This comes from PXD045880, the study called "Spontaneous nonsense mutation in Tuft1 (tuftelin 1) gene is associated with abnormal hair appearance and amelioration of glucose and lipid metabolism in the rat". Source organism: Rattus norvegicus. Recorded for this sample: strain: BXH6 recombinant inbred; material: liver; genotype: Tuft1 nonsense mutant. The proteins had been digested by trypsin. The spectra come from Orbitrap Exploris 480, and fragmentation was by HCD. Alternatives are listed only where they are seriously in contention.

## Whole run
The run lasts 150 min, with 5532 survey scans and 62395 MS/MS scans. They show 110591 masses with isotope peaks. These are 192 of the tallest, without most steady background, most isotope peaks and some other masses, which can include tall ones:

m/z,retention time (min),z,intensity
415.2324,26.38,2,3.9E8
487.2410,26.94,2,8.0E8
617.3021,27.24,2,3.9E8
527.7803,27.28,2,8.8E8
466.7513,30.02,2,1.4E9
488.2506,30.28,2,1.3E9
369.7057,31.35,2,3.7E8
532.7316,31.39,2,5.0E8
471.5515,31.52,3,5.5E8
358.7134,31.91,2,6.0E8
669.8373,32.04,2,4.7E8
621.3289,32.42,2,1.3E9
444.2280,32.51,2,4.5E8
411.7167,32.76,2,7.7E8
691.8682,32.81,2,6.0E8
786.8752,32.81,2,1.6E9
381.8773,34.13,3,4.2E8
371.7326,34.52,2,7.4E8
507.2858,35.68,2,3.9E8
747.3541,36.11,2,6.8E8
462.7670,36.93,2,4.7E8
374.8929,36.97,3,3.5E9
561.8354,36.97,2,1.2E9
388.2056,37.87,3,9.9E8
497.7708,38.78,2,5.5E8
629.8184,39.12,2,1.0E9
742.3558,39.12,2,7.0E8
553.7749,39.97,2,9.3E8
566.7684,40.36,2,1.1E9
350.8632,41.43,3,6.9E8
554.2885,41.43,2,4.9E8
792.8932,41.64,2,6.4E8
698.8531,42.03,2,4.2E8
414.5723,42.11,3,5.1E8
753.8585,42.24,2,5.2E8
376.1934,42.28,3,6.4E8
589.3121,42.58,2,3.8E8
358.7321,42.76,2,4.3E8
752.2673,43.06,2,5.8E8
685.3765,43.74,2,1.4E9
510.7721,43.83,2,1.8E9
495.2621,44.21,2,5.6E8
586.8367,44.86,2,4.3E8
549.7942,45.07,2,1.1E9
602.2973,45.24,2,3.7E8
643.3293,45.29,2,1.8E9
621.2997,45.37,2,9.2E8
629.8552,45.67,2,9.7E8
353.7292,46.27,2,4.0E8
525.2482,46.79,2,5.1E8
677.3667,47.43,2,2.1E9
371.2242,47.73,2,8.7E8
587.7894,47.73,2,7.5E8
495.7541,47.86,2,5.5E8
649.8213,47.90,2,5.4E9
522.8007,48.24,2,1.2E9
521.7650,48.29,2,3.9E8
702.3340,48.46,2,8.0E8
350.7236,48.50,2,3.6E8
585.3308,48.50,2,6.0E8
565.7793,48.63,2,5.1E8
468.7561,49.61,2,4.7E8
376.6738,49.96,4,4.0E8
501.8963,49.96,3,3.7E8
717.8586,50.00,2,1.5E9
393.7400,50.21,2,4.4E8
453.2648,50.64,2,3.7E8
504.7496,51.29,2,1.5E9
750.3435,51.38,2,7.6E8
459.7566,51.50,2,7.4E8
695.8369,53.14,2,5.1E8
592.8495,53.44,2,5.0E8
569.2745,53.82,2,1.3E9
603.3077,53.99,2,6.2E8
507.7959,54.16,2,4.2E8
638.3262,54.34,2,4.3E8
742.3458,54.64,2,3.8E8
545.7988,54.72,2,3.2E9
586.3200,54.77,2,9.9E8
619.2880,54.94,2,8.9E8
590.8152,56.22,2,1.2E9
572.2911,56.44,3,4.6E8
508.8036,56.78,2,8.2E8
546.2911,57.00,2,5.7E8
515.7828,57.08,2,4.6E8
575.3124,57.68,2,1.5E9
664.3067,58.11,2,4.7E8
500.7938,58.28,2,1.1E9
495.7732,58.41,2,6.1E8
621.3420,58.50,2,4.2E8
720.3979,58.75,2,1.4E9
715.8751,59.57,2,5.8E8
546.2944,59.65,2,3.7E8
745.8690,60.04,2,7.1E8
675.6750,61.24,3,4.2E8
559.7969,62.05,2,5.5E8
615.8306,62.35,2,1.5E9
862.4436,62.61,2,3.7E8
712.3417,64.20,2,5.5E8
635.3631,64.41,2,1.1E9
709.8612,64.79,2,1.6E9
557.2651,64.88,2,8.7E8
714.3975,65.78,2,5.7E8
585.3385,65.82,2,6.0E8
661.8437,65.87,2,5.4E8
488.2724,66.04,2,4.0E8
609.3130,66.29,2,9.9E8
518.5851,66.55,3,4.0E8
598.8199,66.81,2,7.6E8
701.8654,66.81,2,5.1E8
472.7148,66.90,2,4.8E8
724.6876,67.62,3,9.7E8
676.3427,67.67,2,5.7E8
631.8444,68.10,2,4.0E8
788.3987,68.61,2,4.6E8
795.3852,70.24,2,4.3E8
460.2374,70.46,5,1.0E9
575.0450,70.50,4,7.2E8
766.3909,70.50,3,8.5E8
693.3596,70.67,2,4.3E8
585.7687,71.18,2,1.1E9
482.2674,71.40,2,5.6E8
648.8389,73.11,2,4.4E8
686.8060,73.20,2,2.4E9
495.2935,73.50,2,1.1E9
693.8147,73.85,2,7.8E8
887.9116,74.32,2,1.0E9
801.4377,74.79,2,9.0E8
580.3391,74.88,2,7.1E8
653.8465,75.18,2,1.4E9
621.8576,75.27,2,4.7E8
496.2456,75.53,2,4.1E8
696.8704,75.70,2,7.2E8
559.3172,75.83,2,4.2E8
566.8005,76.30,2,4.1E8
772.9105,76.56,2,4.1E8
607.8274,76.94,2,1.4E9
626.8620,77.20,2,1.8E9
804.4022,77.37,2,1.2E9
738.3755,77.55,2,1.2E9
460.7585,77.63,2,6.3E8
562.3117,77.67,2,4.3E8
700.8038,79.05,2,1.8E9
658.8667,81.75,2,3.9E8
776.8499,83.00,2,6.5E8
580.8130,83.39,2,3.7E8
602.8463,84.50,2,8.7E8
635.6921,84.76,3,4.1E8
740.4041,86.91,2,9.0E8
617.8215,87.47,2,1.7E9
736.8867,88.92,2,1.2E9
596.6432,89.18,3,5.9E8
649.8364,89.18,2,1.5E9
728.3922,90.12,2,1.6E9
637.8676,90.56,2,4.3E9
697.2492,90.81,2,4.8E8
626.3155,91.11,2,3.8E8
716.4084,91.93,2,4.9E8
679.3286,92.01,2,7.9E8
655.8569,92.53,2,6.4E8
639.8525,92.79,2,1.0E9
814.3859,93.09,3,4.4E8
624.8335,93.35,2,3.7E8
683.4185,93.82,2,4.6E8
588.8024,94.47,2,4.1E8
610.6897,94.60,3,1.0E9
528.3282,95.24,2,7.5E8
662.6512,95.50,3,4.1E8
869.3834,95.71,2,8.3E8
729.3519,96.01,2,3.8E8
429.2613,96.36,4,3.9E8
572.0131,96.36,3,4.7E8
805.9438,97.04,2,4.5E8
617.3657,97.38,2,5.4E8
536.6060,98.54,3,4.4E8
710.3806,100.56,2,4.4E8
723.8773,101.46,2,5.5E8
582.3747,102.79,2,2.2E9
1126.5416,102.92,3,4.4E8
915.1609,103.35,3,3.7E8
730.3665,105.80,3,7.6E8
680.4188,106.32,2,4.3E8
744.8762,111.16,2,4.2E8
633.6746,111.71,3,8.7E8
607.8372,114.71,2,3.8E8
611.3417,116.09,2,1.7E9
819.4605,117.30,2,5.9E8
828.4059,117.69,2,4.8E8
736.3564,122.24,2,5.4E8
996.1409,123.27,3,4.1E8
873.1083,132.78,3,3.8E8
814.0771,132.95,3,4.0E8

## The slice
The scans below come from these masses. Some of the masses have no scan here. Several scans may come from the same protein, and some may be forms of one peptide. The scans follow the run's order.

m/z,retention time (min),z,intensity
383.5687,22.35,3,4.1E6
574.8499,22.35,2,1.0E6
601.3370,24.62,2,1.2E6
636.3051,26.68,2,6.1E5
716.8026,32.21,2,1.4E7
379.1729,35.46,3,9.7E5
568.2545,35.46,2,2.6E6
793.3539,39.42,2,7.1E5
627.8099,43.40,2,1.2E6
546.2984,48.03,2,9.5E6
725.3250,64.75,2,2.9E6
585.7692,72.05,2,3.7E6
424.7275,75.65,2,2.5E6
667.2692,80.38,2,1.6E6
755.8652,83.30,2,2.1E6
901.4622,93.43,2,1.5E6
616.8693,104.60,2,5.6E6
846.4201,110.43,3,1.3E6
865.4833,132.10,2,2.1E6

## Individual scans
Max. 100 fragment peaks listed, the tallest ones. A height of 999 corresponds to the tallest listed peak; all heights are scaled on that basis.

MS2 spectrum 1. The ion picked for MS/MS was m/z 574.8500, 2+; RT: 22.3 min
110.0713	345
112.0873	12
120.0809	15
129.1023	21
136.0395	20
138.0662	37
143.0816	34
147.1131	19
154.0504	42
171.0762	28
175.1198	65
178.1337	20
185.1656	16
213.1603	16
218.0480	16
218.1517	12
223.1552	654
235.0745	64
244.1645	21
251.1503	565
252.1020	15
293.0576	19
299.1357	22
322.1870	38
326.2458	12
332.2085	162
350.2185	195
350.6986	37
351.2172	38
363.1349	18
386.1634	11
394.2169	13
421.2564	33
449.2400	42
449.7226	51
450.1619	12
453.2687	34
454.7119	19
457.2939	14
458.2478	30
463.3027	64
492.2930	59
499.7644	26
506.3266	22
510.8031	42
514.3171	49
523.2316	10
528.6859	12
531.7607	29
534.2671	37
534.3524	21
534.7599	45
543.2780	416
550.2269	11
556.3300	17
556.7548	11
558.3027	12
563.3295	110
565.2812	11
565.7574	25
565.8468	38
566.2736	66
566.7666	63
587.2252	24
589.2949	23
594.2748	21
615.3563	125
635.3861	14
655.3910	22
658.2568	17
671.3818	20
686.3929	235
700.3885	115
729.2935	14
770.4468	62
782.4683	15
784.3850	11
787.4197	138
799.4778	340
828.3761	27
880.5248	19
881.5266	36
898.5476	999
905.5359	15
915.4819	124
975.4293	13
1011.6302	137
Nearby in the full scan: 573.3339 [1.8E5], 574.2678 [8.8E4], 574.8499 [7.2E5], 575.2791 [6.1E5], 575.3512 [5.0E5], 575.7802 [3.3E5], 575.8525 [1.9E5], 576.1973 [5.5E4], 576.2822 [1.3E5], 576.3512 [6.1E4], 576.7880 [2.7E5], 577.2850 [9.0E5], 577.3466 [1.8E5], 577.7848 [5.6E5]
Best candidate: HIVIATGGRPK 0.99
From: Thioredoxin reductase 2, mitochondrial (Txnrd2, Q9Z0J5)
Ions assigned: H immonium = 110.0713, R-NH3 immonium = 112.0873, y1-H2O = 129.1023, y1 = 147.1131, internal IV-CO = 185.1656, internal IV = 213.1603, a2 = 223.1552, y2 = 244.1645, b2 = 251.1503, internal IVI = 326.2458, b3-H2O = 332.2085, b3 = 350.2185, b9++ = 453.2687, y4 = 457.2939, b4 = 463.3027, prec-H2O++ = 565.8468, y6 = 615.3563, b6 = 635.3861, y7 = 686.3929, y8 = 799.4778, y9-NH3 = 881.5266, y9 = 898.5476, b9 = 905.5359, y10 = 1011.6302

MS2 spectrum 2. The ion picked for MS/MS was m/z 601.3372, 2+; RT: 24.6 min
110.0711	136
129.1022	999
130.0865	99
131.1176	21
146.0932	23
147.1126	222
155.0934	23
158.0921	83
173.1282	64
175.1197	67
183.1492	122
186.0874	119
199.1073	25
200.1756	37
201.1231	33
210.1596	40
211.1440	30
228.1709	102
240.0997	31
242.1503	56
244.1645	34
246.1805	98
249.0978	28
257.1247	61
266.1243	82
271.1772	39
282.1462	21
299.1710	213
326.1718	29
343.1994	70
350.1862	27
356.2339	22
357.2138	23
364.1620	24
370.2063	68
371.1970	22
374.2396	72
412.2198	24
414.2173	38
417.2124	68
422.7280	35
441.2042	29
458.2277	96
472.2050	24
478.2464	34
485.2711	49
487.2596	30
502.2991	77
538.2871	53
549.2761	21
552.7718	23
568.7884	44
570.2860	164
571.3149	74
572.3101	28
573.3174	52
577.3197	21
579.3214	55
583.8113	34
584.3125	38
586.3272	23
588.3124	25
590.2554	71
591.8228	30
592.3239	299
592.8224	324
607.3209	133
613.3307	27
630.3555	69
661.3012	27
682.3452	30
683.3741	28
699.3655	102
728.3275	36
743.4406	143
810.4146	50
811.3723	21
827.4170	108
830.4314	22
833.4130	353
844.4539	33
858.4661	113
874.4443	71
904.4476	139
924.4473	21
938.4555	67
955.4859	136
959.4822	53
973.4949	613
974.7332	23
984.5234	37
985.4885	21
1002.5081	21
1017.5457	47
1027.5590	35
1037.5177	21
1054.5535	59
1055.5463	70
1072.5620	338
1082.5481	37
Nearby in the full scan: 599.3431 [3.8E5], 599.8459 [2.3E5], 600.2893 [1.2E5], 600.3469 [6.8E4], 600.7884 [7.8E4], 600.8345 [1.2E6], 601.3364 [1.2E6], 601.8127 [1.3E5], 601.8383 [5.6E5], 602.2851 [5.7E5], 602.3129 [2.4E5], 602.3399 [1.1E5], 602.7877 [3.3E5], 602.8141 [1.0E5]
Best candidate: KVDDLQQQVK isolated at M+1 0.90
From: Golgin subfamily A member 5 (Golga5, Q3ZU82)
Ions assigned: y1-H2O = 129.1022, y1-NH3 = 130.0865, y1 = 147.1126, a2 = 200.1756, b2-H2O = 210.1596, b2-NH3 = 211.1440, b2 = 228.1709, internal LQ = 242.1503, y2 = 246.1805, internal QQ = 257.1247, b3-NH3 = 326.1718, b3 = 343.1994, b6++ = 350.1862, y3-NH3 = 357.2138, internal LQQ = 370.2063, y3 = 374.2396, b7++ = 414.2173, b4-NH3 = 441.2042, b4 = 458.2277, internal DDLQ = 472.2050, b8++ = 478.2464, y4-NH3 = 485.2711, y4 = 502.2991, b5 = 571.3149, prec-H2O++ = 591.8228, prec-NH3++ = 592.3239, prec-NH3++ iso1 = 592.8224, y5-NH3 = 613.3307, y5 = 630.3555, b6-NH3 = 682.3452, b6 = 699.3655, y6 = 743.4406, b7 = 827.4170, y7 = 858.4661, b8-NH3 = 938.4555, b8 = 955.4859, y8 = 973.4949, b9-NH3 = 1037.5177, b9 = 1054.5535, y9-NH3 = 1055.5463, y9 = 1072.5620

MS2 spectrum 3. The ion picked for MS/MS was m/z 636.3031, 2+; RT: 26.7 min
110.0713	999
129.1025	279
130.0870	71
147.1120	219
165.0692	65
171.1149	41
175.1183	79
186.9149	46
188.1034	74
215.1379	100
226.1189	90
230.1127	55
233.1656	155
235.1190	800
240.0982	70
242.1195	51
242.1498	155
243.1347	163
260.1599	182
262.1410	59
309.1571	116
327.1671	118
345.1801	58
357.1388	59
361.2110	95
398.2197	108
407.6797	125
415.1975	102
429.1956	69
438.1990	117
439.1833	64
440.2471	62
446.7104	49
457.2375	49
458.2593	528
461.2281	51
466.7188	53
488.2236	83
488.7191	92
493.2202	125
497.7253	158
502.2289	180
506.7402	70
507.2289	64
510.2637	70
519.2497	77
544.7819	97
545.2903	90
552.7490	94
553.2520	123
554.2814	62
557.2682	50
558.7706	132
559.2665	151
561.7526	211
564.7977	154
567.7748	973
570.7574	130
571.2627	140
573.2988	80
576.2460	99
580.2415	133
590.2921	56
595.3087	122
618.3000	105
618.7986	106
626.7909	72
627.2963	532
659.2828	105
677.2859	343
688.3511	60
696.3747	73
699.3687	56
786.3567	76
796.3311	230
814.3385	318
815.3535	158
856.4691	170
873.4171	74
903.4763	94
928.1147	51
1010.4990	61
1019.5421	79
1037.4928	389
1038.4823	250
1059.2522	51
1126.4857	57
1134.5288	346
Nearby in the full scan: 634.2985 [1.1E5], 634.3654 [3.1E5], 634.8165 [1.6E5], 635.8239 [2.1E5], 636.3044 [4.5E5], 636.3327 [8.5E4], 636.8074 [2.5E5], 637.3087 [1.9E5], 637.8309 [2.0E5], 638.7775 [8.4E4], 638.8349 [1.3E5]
Best candidate: HPPEDTHPTQI 0.99
From: 5-phosphohydroxy-L-lysine phospho-lyase (Phykpl, A0A8I6GKY4)
Ions assigned: H immonium = 110.0713, internal TQ = 230.1127, b2 = 235.1190, y2-H2O = 242.1498, y2-NH3 = 243.1347, y2 = 260.1599, internal PTQ-H2O = 309.1571, internal PTQ = 327.1671, y3 = 361.2110, b7++ = 407.6797, internal PPED = 439.1833, y4-H2O = 440.2471, y4 = 458.2593, b9-H2O++ = 497.7253, y9++ = 519.2497, y10-H2O++ = 558.7706, y10-NH3++ = 559.2665, b10-H2O++ = 561.7526, y10++ = 567.7748, b10++ = 570.7574, b10++ iso1 = 571.2627, b5 = 576.2460, y5 = 595.3087, prec-H2O++ = 627.2963, b6-H2O = 659.2828, b6 = 677.2859, y6 = 696.3747, a7 = 786.3567, b7-H2O = 796.3311, b7 = 814.3385, y9 = 1037.4928, y10 = 1134.5288

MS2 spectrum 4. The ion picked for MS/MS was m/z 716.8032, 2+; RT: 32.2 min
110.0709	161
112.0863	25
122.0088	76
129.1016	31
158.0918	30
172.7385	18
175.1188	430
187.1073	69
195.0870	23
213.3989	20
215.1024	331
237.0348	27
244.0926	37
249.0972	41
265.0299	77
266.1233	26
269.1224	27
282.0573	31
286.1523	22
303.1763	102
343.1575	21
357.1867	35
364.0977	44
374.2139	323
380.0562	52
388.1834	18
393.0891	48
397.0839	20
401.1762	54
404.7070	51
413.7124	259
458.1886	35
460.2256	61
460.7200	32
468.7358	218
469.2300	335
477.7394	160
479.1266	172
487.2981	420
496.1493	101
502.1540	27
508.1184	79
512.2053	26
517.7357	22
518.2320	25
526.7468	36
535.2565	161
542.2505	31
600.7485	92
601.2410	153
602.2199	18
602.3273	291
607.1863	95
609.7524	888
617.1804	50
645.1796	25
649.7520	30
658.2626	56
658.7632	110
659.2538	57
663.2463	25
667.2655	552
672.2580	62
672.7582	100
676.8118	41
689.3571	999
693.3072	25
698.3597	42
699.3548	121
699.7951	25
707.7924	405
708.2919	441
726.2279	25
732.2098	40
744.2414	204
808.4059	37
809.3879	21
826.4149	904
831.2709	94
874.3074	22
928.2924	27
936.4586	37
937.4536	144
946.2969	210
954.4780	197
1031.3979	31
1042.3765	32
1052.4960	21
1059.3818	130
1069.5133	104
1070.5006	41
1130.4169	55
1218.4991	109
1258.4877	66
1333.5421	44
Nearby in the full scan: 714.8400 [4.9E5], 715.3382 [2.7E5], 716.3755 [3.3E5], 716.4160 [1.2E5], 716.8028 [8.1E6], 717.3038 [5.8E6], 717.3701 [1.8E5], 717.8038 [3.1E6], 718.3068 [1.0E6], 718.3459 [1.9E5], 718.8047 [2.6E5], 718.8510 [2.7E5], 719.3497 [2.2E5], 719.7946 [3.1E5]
Best candidate: VDC(mmts)DQHSDIAQR 0.99
From: Endoplasmic reticulum resident protein 44 (Erp44, A6KJF6)
Ions assigned: H immonium = 110.0709, R-NH3 immonium = 112.0863, y1-NH3 = 158.0918, y1 = 175.1188, a2 = 187.1073, b2 = 215.1024, internal DC(mmts)-CO = 237.0348, internal DQ = 244.0926, internal DC(mmts) = 265.0299, internal QH = 266.1233, y2-NH3 = 286.1523, y2 = 303.1763, y3-NH3 = 357.1867, b3 = 364.0977, y3 = 374.2139, internal DC(mmts)D = 380.0562, internal C(mmts)DQ = 393.0891, y7-H2O++ = 404.7070, y7++ = 413.7124, y8-H2O++ = 468.7358, y8-NH3++ = 469.2300, y8++ = 477.7394, b4 = 479.1266, y4 = 487.2981, internal DC(mmts)DQ = 508.1184, y9-NH3++ = 526.7468, y9++ = 535.2565, y10-H2O++ = 600.7485, y10-NH3++ = 601.2410, y5 = 602.3273, b5 = 607.1863, y10++ = 609.7524, y11-H2O++ = 658.2626, y11-NH3++ = 658.7632, y11++ = 667.2655, y6 = 689.3571, prec-H2O++ = 707.7924, prec-NH3++ = 708.2919, b6-H2O = 726.2279, b6 = 744.2414, y7-H2O = 808.4059, y7-NH3 = 809.3879, y7 = 826.4149, b7 = 831.2709, b8-H2O = 928.2924, y8-H2O = 936.4586, y8-NH3 = 937.4536, b8 = 946.2969, y8 = 954.4780, a9 = 1031.3979, b9-NH3 = 1042.3765, b9 = 1059.3818, y9 = 1069.5133, b10 = 1130.4169, y10 = 1218.4991, b11 = 1258.4877, y11 = 1333.5421

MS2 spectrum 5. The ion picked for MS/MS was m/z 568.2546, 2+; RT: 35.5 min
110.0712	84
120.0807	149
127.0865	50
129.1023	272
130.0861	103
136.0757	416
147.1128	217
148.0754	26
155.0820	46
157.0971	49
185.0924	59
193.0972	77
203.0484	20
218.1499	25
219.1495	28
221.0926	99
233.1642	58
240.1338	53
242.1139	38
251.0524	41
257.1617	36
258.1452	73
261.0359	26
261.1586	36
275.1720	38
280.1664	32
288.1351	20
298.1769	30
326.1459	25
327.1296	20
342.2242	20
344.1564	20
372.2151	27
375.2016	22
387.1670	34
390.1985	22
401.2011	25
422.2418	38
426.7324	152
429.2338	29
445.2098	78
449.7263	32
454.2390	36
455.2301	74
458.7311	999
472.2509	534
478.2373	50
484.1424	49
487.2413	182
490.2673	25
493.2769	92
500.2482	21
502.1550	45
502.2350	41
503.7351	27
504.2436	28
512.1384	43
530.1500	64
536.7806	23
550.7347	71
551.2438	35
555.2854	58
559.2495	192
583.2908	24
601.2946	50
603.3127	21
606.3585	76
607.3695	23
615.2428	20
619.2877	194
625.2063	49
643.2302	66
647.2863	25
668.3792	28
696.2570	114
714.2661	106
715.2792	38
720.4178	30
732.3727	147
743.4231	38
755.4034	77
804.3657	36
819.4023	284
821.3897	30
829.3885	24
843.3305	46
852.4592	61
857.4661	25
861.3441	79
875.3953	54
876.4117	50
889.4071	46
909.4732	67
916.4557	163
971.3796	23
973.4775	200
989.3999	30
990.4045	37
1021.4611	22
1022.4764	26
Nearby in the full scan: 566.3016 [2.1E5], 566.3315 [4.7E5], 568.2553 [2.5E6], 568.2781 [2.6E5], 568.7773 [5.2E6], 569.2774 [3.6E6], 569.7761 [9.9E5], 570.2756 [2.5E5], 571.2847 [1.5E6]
Best candidate: EC(mmts)NHLAFQK 0.99
From: ATP-dependent (S)-NAD(P)H-hydrate dehydratase (Naxd, D4AAT7)
Ions assigned: H immonium = 110.0712, F immonium = 120.0807, y1-H2O = 129.1023, y1-NH3 = 130.0861, y1 = 147.1128, a2 = 251.0524, y2-H2O = 257.1617, y2-NH3 = 258.1452, b2-H2O = 261.0359, y2 = 275.1720, y6++ = 372.2151, y3 = 422.2418, y7++ = 429.2338, y4 = 493.2769, a4 = 502.1550, y8++ = 503.7351, b4-H2O = 512.1384, b4 = 530.1500, prec-H2O++ = 559.2495, y5 = 606.3585, a5 = 615.2428, b5 = 643.2302, b6-H2O = 696.2570, b6 = 714.2661, y6 = 743.4231, b7-H2O = 843.3305, y7 = 857.4661, b7 = 861.3441, b8-H2O = 971.3796, b8 = 989.3999, b8 iso1 = 990.4045
Probably co-isolated: YGPSLM(ox)PGGNK [z=2] - b2 = 221.0926, y2 = 261.1586, y4 = 375.2016, y5 = 472.2509, y6 = 619.2877, y7 = 732.3727, y8 = 819.4023, y9 = 916.4557, y10 = 973.4775

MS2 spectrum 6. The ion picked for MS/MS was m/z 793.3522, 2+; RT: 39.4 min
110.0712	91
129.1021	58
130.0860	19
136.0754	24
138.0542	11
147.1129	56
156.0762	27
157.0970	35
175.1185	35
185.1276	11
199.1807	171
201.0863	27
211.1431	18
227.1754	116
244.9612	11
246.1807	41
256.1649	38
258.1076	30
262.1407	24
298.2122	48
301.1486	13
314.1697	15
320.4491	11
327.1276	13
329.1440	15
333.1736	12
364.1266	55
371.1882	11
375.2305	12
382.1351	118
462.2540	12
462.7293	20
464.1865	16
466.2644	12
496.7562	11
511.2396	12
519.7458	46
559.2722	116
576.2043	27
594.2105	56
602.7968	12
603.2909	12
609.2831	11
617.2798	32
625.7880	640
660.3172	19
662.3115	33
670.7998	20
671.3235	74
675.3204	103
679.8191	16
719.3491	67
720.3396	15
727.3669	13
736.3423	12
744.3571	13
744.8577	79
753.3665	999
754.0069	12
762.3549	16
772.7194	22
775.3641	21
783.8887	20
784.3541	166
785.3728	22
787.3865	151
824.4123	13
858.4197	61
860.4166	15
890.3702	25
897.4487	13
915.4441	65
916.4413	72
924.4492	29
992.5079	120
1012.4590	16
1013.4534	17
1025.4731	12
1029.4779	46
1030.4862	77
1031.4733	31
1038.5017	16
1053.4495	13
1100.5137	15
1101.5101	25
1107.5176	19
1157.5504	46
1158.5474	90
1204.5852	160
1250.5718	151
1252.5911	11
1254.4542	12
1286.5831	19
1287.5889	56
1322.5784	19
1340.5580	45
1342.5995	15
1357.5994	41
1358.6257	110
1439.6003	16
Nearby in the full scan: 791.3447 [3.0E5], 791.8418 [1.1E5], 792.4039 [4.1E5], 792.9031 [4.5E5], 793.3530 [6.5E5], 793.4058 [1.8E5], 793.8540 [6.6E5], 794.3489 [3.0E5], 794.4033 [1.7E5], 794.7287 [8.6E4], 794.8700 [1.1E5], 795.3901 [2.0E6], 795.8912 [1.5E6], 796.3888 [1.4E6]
Best candidate: EDHPDPAGAYASEVK 0.90
From: 5-phosphohydroxy-L-lysine phospho-lyase (Phykpl, A0A8I6GKY4)
Ions assigned: H immonium = 110.0712, y1-H2O = 129.1021, y1-NH3 = 130.0860, Y immonium = 136.0754, y1 = 147.1129, y2 = 246.1807, b3-H2O = 364.1266, y3 = 375.2305, b3 = 382.1351, y4 = 462.2540, y10++ = 496.7562, b5-H2O = 576.2043, b5 = 594.2105, y12++ = 602.7968, y13-H2O++ = 662.3115, y13++ = 671.3235, prec-H2O++ = 784.3541, y8 = 824.4123, b9 = 890.3702, y10 = 992.5079, y11 = 1107.5176, y12 = 1204.5852, b13 = 1340.5580, b14 = 1439.6003

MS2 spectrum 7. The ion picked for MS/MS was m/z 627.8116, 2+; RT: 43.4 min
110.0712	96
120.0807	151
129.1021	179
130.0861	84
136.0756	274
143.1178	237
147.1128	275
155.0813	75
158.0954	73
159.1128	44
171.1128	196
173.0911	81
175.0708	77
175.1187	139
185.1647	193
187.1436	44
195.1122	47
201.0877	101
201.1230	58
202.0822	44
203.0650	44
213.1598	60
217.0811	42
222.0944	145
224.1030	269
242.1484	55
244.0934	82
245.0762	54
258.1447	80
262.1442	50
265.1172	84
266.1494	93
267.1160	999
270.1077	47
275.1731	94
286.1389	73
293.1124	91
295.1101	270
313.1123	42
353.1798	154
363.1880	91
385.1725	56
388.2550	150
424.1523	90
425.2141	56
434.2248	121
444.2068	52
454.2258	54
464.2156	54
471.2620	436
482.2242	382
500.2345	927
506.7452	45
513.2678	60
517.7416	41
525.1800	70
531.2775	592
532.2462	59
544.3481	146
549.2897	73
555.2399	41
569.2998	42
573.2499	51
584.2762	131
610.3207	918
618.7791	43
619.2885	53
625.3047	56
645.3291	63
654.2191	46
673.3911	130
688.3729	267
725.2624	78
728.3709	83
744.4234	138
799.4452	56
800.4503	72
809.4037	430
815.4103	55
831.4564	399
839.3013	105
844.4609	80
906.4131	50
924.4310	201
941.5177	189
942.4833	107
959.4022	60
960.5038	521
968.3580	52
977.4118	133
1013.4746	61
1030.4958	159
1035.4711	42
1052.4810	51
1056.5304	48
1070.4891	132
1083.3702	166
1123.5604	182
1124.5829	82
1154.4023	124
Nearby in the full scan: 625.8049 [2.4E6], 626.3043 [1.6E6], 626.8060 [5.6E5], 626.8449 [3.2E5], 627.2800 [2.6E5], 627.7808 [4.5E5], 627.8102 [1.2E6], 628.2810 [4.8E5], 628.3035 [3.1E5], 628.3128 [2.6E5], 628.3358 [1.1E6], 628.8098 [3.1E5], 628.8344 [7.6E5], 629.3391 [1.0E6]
Best candidate: MYESAEGVIQK 0.90
From: GTPase IMAP family member 4 (Gimap4, Q8K3K9)
Ions assigned: y1-H2O = 129.1021, y1-NH3 = 130.0861, Y immonium = 136.0756, y1 = 147.1128, y2-NH3 = 258.1447, a2 = 267.1160, y2 = 275.1731, internal EGV = 286.1389, b2 = 295.1101, y3 = 388.2550, b3 = 424.1523, y5 = 544.3481, prec-NH3++ = 619.2885, y6 = 673.3911, y7 = 744.4234, y8 = 831.4564, y9-H2O = 942.4833, y9 = 960.5038, y10 = 1123.5604

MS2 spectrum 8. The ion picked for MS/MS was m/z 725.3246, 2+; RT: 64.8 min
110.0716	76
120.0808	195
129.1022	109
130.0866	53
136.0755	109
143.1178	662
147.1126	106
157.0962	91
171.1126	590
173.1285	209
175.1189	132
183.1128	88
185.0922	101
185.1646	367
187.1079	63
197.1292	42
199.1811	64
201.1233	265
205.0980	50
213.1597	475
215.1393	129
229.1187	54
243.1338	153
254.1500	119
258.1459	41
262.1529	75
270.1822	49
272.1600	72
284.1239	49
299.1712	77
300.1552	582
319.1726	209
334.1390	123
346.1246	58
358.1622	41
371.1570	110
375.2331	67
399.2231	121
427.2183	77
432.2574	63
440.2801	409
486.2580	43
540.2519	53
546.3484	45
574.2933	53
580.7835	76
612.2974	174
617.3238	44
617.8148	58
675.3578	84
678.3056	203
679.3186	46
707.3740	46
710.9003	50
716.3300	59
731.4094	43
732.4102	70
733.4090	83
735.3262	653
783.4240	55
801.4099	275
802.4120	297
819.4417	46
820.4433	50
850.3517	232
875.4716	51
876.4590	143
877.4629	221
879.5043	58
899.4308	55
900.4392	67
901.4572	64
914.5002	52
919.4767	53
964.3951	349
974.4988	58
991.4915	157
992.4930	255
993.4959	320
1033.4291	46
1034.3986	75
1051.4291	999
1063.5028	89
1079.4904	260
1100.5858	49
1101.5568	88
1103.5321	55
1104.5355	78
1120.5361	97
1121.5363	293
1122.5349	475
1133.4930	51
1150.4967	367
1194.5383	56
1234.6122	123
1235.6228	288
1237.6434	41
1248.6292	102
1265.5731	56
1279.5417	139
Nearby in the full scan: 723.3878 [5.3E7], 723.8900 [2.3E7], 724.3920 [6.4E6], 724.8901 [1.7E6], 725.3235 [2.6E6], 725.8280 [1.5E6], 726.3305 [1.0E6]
Best candidate: SPADPLDDEDTFK 0.90
From: Double-strand break repair protein (Mre11, A0ABK0LXP3)
Ions assigned: F immonium = 120.0808, y1-H2O = 129.1022, y1-NH3 = 130.0866, y1 = 147.1126, a2 = 157.0962, b2 = 185.0922, b4 = 371.1570, y9++ = 540.2519, b7-H2O = 678.3056, prec-H2O++ = 716.3300, y9 = 1079.4904, y10 = 1194.5383, y11 = 1265.5731

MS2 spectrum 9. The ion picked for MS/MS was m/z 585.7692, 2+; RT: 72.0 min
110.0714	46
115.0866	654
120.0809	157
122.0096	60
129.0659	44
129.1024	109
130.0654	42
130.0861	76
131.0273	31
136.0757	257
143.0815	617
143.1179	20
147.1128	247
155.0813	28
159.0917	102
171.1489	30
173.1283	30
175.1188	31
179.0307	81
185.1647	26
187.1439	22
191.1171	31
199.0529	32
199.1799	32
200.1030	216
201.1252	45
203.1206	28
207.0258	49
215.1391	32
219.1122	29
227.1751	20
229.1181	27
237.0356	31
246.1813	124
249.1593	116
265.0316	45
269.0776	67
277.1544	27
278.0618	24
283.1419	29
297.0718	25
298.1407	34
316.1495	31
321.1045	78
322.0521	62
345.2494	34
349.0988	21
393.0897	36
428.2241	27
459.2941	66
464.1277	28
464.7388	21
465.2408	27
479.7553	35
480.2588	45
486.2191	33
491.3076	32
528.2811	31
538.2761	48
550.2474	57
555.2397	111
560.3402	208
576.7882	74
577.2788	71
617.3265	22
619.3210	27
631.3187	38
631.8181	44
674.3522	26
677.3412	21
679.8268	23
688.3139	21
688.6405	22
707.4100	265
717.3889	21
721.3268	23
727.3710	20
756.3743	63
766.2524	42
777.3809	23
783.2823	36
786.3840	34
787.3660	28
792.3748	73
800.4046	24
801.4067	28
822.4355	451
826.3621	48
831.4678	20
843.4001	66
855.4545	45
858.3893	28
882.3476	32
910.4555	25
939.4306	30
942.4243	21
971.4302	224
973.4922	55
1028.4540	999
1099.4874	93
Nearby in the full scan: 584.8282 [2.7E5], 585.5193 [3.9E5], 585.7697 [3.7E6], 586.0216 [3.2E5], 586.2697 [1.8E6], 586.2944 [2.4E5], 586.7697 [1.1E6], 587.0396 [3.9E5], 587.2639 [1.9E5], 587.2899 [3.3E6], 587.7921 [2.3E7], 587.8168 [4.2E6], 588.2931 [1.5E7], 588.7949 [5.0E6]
Best candidate: AAGC(mmts)DFTNVVK 0.99
From: 2-iminobutanoate/2-iminopropanoate deaminase (Rida, P52759)
Ions assigned: a2 = 115.0866, F immonium = 120.0809, internal AG = 129.0659, y1-H2O = 129.1024, y1-NH3 = 130.0861, b2 = 143.0815, y1 = 147.1128, internal GC(mmts)-CO = 179.0307, b3 = 200.1030, internal GC(mmts) = 207.0258, internal C(mmts)D-CO = 237.0356, y2 = 246.1813, internal C(mmts)D = 265.0316, internal AGC(mmts) = 278.0618, a4 = 321.1045, internal GC(mmts)D = 322.0521, y3 = 345.2494, b4 = 349.0988, internal AGC(mmts)D = 393.0897, y4 = 459.2941, b5 = 464.1277, y8++ = 486.2191, y10++ = 550.2474, y5 = 560.3402, y6 = 707.4100, y7 = 822.4355, y8 = 971.4302, y9 = 1028.4540, y10 = 1099.4874

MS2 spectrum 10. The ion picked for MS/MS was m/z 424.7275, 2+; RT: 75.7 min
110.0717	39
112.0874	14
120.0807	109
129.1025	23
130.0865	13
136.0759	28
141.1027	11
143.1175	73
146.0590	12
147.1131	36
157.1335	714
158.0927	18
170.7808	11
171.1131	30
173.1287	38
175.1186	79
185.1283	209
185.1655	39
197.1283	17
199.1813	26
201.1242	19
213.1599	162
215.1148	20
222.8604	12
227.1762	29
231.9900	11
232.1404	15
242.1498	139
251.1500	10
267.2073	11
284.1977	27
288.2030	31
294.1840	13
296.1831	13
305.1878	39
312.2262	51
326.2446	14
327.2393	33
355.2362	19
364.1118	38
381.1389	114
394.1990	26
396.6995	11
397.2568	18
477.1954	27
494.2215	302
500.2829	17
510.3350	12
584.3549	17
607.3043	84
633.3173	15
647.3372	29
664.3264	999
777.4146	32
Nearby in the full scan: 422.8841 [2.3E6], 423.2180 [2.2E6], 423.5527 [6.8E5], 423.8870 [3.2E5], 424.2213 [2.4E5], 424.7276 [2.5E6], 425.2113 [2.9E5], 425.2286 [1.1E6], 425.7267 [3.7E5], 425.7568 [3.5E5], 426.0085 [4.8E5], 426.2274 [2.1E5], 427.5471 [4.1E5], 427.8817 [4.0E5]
Best candidate: ALGLLC(mmts)GR 0.99
From: NPC intracellular cholesterol transporter 1 (Npc1, G3V7K5)
Ions assigned: R-NH3 immonium = 112.0874, internal LG-CO = 143.1175, a2 = 157.1335, y1-NH3 = 158.0927, internal LG = 171.1131, y1 = 175.1186, b2 = 185.1283, internal LL-CO = 199.1813, y2-NH3 = 215.1148, internal LL = 227.1762, y2 = 232.1404, b3 = 242.1498, internal LGL = 284.1977, a4 = 327.2393, b4 = 355.2362, y3-NH3 = 364.1118, y3 = 381.1389, y4-NH3 = 477.1954, y4 = 494.2215, y5 = 607.3043, y6 = 664.3264, y7 = 777.4146

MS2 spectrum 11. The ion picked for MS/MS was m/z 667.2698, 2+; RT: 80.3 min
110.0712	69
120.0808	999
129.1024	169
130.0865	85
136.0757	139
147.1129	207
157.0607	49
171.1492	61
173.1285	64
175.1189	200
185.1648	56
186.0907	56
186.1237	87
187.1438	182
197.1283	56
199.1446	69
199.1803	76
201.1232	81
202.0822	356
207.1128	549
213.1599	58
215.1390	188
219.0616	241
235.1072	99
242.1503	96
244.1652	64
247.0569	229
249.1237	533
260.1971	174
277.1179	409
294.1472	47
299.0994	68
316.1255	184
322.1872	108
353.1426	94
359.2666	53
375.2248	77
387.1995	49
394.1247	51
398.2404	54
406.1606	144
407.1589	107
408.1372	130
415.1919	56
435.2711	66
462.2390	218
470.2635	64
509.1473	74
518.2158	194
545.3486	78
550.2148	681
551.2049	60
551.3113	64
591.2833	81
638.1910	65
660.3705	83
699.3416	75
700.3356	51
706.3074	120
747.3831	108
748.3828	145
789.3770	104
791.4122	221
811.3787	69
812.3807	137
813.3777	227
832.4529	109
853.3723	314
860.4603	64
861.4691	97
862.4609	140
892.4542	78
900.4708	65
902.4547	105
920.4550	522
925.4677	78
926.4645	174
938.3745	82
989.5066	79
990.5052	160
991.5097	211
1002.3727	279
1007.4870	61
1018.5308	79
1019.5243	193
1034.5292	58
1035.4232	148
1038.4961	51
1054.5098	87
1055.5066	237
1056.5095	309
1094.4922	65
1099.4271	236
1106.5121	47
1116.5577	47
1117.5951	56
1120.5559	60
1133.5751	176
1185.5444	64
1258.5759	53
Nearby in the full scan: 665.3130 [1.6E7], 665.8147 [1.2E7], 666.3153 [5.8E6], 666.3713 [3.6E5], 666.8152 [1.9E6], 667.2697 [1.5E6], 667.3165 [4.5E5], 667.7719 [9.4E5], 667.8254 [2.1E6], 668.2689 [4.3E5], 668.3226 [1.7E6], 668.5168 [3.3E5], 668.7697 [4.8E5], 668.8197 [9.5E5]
Best candidate: SFPC(mmts)FDEPAM(ox)K 0.99
From: Aminopeptidase N (Anpep, P15684)
Ions assigned: F immonium = 120.0808, y1-H2O = 129.1024, y1-NH3 = 130.0865, y1 = 147.1129, a2 = 207.1128, b2 = 235.1072, y2-NH3 = 277.1179, y2 = 294.1472, internal FPC(mmts) = 394.1247, y4-CH4SO = 398.2404, y4 = 462.2390, y9-CH4SO++ = 518.2158, y9++ = 550.2148, y5 = 591.2833, internal PC(mmts)FDE = 638.1910, y6 = 706.3074, y7-CH4SO = 789.3770, y7 = 853.3723, y8-CH4SO = 938.3745, y8 = 1002.3727, y9-CH4SO = 1035.4232, y9 = 1099.4271
Probably co-isolated: SNNVEMDWVLK [z=2] - b2 = 202.0822, y2 = 260.1971, b3 = 316.1255, y3 = 359.2666, b4 = 415.1919, y4 = 545.3486, y5 = 660.3705, y6 = 791.4122, y7 = 920.4550, y8 = 1019.5243

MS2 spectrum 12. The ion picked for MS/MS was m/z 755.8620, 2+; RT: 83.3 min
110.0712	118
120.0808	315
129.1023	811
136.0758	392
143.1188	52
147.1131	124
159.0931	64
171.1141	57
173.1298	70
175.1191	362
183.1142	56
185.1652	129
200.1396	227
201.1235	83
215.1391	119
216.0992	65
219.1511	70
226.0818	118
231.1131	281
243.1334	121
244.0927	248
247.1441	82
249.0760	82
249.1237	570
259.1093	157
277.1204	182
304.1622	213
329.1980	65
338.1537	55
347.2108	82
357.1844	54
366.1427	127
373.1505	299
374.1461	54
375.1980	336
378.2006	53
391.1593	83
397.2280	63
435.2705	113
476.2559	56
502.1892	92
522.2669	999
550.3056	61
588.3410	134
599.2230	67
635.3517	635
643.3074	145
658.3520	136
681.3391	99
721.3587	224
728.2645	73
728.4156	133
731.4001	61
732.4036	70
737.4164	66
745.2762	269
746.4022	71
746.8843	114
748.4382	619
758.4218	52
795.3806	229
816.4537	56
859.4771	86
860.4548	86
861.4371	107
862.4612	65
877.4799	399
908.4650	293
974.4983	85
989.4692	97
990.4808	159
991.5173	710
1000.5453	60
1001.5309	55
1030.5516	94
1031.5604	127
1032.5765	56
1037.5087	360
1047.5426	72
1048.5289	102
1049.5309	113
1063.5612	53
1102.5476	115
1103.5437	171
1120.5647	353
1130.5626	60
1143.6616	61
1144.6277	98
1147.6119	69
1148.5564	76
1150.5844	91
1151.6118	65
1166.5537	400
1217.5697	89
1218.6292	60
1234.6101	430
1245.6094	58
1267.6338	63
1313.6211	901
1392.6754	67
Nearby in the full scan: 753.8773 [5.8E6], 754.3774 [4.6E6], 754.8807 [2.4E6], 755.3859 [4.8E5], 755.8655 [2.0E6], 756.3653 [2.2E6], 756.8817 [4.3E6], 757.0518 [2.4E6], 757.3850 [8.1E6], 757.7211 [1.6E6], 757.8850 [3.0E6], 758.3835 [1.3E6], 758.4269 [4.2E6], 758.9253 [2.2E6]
Best candidate: EFNENELIFAER 0.99
From: GTPase IMAP family member 4 (Gimap4, Q8K3K9)
Ions assigned: F immonium = 120.0808, y1 = 175.1191, internal EL-CO = 215.1391, internal NE-CO = 216.0992, internal NE-H2O = 226.0818, internal EL = 243.1334, internal NE = 244.0927, a2 = 249.1237, b2-H2O = 259.1093, b2 = 277.1204, y2 = 304.1622, y3-H2O = 357.1844, b3-H2O = 373.1505, y3 = 375.1980, b3 = 391.1593, b4-H2O = 502.1892, y4 = 522.2669, y5 = 635.3517, y6-NH3 = 731.4001, b6-H2O = 745.2762, y6 = 748.4382, y7-H2O = 859.4771, y7-NH3 = 860.4548, y7 = 877.4799, y8-NH3 = 974.4983, b8 = 989.4692, y8 = 991.5173, y9-H2O = 1102.5476, y9-NH3 = 1103.5437, y9 = 1120.5647, y10-NH3 = 1217.5697, y10 = 1234.6101

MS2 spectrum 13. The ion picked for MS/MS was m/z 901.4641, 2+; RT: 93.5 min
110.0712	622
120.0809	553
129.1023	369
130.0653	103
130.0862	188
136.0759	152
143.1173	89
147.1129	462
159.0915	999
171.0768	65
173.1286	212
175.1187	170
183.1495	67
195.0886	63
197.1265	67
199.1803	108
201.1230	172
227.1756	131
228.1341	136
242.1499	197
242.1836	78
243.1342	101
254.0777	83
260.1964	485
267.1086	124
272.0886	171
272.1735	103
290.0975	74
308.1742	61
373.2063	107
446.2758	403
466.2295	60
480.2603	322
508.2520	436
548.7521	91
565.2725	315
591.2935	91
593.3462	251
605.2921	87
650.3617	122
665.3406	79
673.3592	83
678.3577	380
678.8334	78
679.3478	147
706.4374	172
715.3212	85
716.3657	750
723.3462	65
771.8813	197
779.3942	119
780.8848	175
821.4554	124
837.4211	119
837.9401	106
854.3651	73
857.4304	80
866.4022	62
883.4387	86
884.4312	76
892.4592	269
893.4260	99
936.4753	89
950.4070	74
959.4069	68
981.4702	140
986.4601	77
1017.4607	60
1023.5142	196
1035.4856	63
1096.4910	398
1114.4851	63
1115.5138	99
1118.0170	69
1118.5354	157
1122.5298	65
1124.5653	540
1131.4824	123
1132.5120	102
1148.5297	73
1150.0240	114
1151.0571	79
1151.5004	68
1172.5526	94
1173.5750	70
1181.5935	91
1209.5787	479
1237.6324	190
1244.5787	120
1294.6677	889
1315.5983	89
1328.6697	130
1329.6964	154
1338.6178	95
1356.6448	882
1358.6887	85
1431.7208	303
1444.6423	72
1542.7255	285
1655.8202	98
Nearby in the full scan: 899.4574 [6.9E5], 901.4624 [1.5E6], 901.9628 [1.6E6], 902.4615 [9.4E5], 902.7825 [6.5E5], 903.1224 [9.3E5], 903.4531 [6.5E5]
Best candidate: GALEHGITSDDIFWLK 0.99
From: Thioredoxin reductase 2, mitochondrial (Txnrd2, Q9Z0J5)
Ions assigned: H immonium = 110.0712, F immonium = 120.0809, y1-H2O = 129.1023, y1-NH3 = 130.0862, y1 = 147.1129, W immonium = 159.0915, internal HG = 195.0886, b3 = 242.1499, internal LE = 243.1342, y2 = 260.1964, internal EH = 267.1086, internal HGI = 308.1742, y3 = 446.2758, a5 = 480.2603, b5 = 508.2520, b11++ = 548.7521, b6 = 565.2725, y4 = 593.3462, b12++ = 605.2921, a7 = 650.3617, b7 = 678.3577, b13++ = 678.8334, y5 = 706.4374, y12++ = 716.3657, y13-H2O++ = 771.8813, b8 = 779.3942, y13++ = 780.8848, y6 = 821.4554, y14++ = 837.4211, prec-H2O++ = 892.4592, y7 = 936.4753, b10 = 981.4702, y8 = 1023.5142, b11 = 1096.4910, y9 = 1124.5653, b12 = 1209.5787, y10 = 1237.6324, y11 = 1294.6677, b13-H2O = 1338.6178, b13 = 1356.6448, y12 = 1431.7208, b14 = 1542.7255, b15 = 1655.8202

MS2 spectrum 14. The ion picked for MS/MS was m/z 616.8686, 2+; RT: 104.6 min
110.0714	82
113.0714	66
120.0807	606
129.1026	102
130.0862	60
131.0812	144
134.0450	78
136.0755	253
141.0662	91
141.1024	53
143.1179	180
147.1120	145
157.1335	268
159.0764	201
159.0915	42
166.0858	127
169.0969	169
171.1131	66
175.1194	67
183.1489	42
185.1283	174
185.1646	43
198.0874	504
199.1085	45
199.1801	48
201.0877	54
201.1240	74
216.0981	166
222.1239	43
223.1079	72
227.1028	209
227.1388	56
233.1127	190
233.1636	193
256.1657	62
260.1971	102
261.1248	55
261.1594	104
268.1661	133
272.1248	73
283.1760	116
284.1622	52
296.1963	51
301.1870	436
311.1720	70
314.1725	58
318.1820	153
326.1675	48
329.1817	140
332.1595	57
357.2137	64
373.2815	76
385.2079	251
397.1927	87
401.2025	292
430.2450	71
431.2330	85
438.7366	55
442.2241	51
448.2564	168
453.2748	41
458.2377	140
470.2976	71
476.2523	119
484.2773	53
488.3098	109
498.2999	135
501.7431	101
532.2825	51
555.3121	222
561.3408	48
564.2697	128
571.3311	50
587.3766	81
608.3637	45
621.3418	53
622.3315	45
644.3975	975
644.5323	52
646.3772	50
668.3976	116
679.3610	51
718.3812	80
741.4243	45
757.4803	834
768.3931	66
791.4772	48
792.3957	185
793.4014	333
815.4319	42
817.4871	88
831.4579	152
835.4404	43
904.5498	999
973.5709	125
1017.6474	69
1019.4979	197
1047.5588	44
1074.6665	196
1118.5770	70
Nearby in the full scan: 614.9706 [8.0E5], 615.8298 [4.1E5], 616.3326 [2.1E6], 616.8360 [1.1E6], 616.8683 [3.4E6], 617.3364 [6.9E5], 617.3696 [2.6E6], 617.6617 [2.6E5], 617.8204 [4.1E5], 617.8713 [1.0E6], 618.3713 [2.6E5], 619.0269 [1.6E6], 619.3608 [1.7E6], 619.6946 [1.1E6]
Best candidate: GTGLFIGVDLIK 0.99
From: 5-phosphohydroxy-L-lysine phospho-lyase (Phykpl, A0A8I6GKY4)
Ions assigned: F immonium = 120.0807, y1-H2O = 129.1026, y1-NH3 = 130.0862, a2 = 131.0812, b2-H2O = 141.0662, internal GL-CO = 143.1179, y1 = 147.1120, b2 = 159.0764, internal GL = 171.1131, b3-H2O = 198.0874, b3 = 216.0981, internal LF-CO = 233.1636, y2 = 260.1971, internal LF = 261.1594, internal GVD = 272.1248, a4 = 301.1870, b4-H2O = 311.1720, internal GLF = 318.1820, b4 = 329.1817, y3 = 373.2815, internal IGVD = 385.2079, a5 = 448.2564, b5-H2O = 458.2377, y4-H2O = 470.2976, b5 = 476.2523, y4 = 488.3098, y5 = 587.3766, y6 = 644.3975, y7 = 757.4803, y8 = 904.5498, y10 = 1074.6665

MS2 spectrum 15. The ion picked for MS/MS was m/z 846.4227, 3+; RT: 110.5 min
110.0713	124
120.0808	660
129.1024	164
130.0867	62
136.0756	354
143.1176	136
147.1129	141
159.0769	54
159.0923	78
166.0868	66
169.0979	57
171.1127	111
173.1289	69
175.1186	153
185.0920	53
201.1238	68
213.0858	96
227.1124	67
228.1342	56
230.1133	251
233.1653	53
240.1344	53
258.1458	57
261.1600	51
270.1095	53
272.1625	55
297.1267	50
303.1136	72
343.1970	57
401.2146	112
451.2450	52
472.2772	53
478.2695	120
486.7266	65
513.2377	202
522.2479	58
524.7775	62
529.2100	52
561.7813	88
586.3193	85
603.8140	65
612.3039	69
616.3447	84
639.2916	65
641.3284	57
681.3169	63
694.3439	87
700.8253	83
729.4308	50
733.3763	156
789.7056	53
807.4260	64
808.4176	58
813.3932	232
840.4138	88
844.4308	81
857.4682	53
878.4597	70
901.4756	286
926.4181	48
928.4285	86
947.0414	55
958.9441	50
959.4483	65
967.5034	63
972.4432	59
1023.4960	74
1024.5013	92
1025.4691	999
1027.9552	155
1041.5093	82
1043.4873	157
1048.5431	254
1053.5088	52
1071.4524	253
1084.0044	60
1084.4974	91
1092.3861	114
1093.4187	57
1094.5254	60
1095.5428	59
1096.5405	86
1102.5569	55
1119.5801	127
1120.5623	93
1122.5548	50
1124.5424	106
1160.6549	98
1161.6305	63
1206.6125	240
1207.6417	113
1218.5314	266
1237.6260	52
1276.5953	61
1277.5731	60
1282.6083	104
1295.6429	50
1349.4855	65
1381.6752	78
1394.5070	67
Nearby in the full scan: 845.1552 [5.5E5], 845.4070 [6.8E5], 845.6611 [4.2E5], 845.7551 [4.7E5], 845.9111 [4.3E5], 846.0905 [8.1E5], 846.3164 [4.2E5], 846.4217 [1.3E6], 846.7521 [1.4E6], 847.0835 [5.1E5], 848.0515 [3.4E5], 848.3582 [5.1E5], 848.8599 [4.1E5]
Best candidate: VASILHDDC(mmts)AFLSAFGDLSKPER 0.90
From: Endoplasmic reticulum resident protein 44 (Erp44, A6KJF6)
Ions assigned: H immonium = 110.0713, F immonium = 120.0808, a2 = 143.1176, b2 = 171.1127, y1 = 175.1186, b3-H2O = 240.1344, b3 = 258.1458, internal ASI = 272.1625, y3 = 401.2146, y8++ = 451.2450, y9++ = 524.7775, y11++ = 603.8140, y5 = 616.3447, b13-H2O++ = 700.8253, y6 = 729.4308, y21+++ = 789.7056, y22+++ = 813.3932, prec-H2O+++ = 840.4138, y8 = 901.4756, y17++ = 958.9441, y17++ iso1 = 959.4483, y9 = 1048.5431, b10 = 1071.4524, y19++ = 1084.0044, y19++ iso1 = 1084.4974, y10-NH3 = 1102.5569, y10 = 1119.5801, y11 = 1206.6125, b11 = 1218.5314

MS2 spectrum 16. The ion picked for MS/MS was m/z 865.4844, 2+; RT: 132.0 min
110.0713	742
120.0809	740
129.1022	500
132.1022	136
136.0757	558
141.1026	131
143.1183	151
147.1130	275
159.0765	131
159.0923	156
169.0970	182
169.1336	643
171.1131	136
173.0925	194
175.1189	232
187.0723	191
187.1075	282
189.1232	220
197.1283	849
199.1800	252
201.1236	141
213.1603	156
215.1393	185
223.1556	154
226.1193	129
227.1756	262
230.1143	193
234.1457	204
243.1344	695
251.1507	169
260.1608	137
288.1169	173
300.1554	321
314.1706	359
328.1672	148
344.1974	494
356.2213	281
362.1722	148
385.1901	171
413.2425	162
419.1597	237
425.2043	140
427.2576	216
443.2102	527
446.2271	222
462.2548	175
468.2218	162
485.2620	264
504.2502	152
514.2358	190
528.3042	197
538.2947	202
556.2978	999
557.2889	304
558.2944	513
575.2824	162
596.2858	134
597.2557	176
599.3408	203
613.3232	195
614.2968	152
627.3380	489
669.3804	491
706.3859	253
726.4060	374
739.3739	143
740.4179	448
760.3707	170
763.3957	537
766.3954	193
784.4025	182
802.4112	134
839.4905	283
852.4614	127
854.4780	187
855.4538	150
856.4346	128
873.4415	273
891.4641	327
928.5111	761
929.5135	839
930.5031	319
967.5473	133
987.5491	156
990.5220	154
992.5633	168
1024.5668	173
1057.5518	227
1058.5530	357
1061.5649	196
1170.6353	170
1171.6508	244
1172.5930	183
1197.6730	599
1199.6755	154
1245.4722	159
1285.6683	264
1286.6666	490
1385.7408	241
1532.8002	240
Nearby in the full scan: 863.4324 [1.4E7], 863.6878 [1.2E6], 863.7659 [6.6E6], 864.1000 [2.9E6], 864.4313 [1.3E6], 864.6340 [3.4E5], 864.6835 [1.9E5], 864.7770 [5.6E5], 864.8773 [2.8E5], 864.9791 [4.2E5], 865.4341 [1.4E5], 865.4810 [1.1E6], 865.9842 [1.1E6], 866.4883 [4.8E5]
Best candidate: IEIEAIAVQGPFTTAGL 0.90
From: 2-iminobutanoate/2-iminopropanoate deaminase (Rida, P52759)
Ions assigned: F immonium = 120.0809, y1 = 132.1022, y2-H2O = 171.1131, y2 = 189.1232, a2 = 215.1393, internal TAG = 230.1143, b2 = 243.1344, y3 = 260.1608, internal IEA = 314.1706, b3 = 356.2213, internal IEAI = 427.2576, y5 = 462.2548, b4 = 485.2620, a5 = 528.3042, b5-H2O = 538.2947, b5 = 556.2978, internal PFTTAG = 575.2824, b6 = 669.3804, y7 = 706.3859, b7 = 740.4179, y8 = 763.3957, b8 = 839.4905, y9-H2O = 873.4415, y9 = 891.4641, b9 = 967.5473, y10 = 990.5220, b10 = 1024.5668, y11 = 1061.5649

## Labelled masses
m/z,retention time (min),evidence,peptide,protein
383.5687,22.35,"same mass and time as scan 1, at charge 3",HIVIATGGRPK,Txnrd2
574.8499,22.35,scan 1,HIVIATGGRPK,Txnrd2
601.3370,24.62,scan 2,KVDDLQQQVK isolated at M+1,Golga5
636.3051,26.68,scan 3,HPPEDTHPTQI,Phykpl
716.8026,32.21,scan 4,VDC(mmts)DQHSDIAQR,Erp44
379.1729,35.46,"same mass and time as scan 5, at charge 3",EC(mmts)NHLAFQK,Naxd
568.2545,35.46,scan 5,EC(mmts)NHLAFQK,Naxd
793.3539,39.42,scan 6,EDHPDPAGAYASEVK,Phykpl
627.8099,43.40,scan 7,MYESAEGVIQK,Gimap4
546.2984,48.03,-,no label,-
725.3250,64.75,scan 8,SPADPLDDEDTFK,Mre11
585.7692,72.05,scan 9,AAGC(mmts)DFTNVVK,Rida
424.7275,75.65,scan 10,ALGLLC(mmts)GR,Npc1
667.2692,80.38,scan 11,SFPC(mmts)FDEPAM(ox)K,Anpep
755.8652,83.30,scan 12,EFNENELIFAER,Gimap4
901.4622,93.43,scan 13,GALEHGITSDDIFWLK,Txnrd2
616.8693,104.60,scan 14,GTGLFIGVDLIK,Phykpl
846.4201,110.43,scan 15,VASILHDDC(mmts)AFLSAFGDLSKPER,Erp44
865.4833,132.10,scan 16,IEIEAIAVQGPFTTAGL,Rida

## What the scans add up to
- Scans 1 and 13: 2 peptides of Thioredoxin reductase 2, mitochondrial (Txnrd2, Q9Z0J5). These scans cover residues 185-195 and 202-217 of its 526 residues.
- Scans 3, 6 and 14: 3 peptides of 5-phosphohydroxy-L-lysine phospho-lyase (Phykpl, A0A8I6GKY4). These scans cover residues 180-194, 362-373 and 450-460 of its 460 residues.
- Scans 4 and 15: 2 peptides of Endoplasmic reticulum resident protein 44 (Erp44, A6KJF6). These scans cover residues 90-101 and 181-203 of its 406 residues.
- Scans 7 and 12: 2 peptides of GTPase IMAP family member 4 (Gimap4, Q8K3K9). These scans cover residues 225-235 and 282-293 of its 310 residues.
- Scans 9 and 16: 2 peptides of 2-iminobutanoate/2-iminopropanoate deaminase (Rida, P52759). These scans cover residues 68-78 and 121-137 of its 137 residues.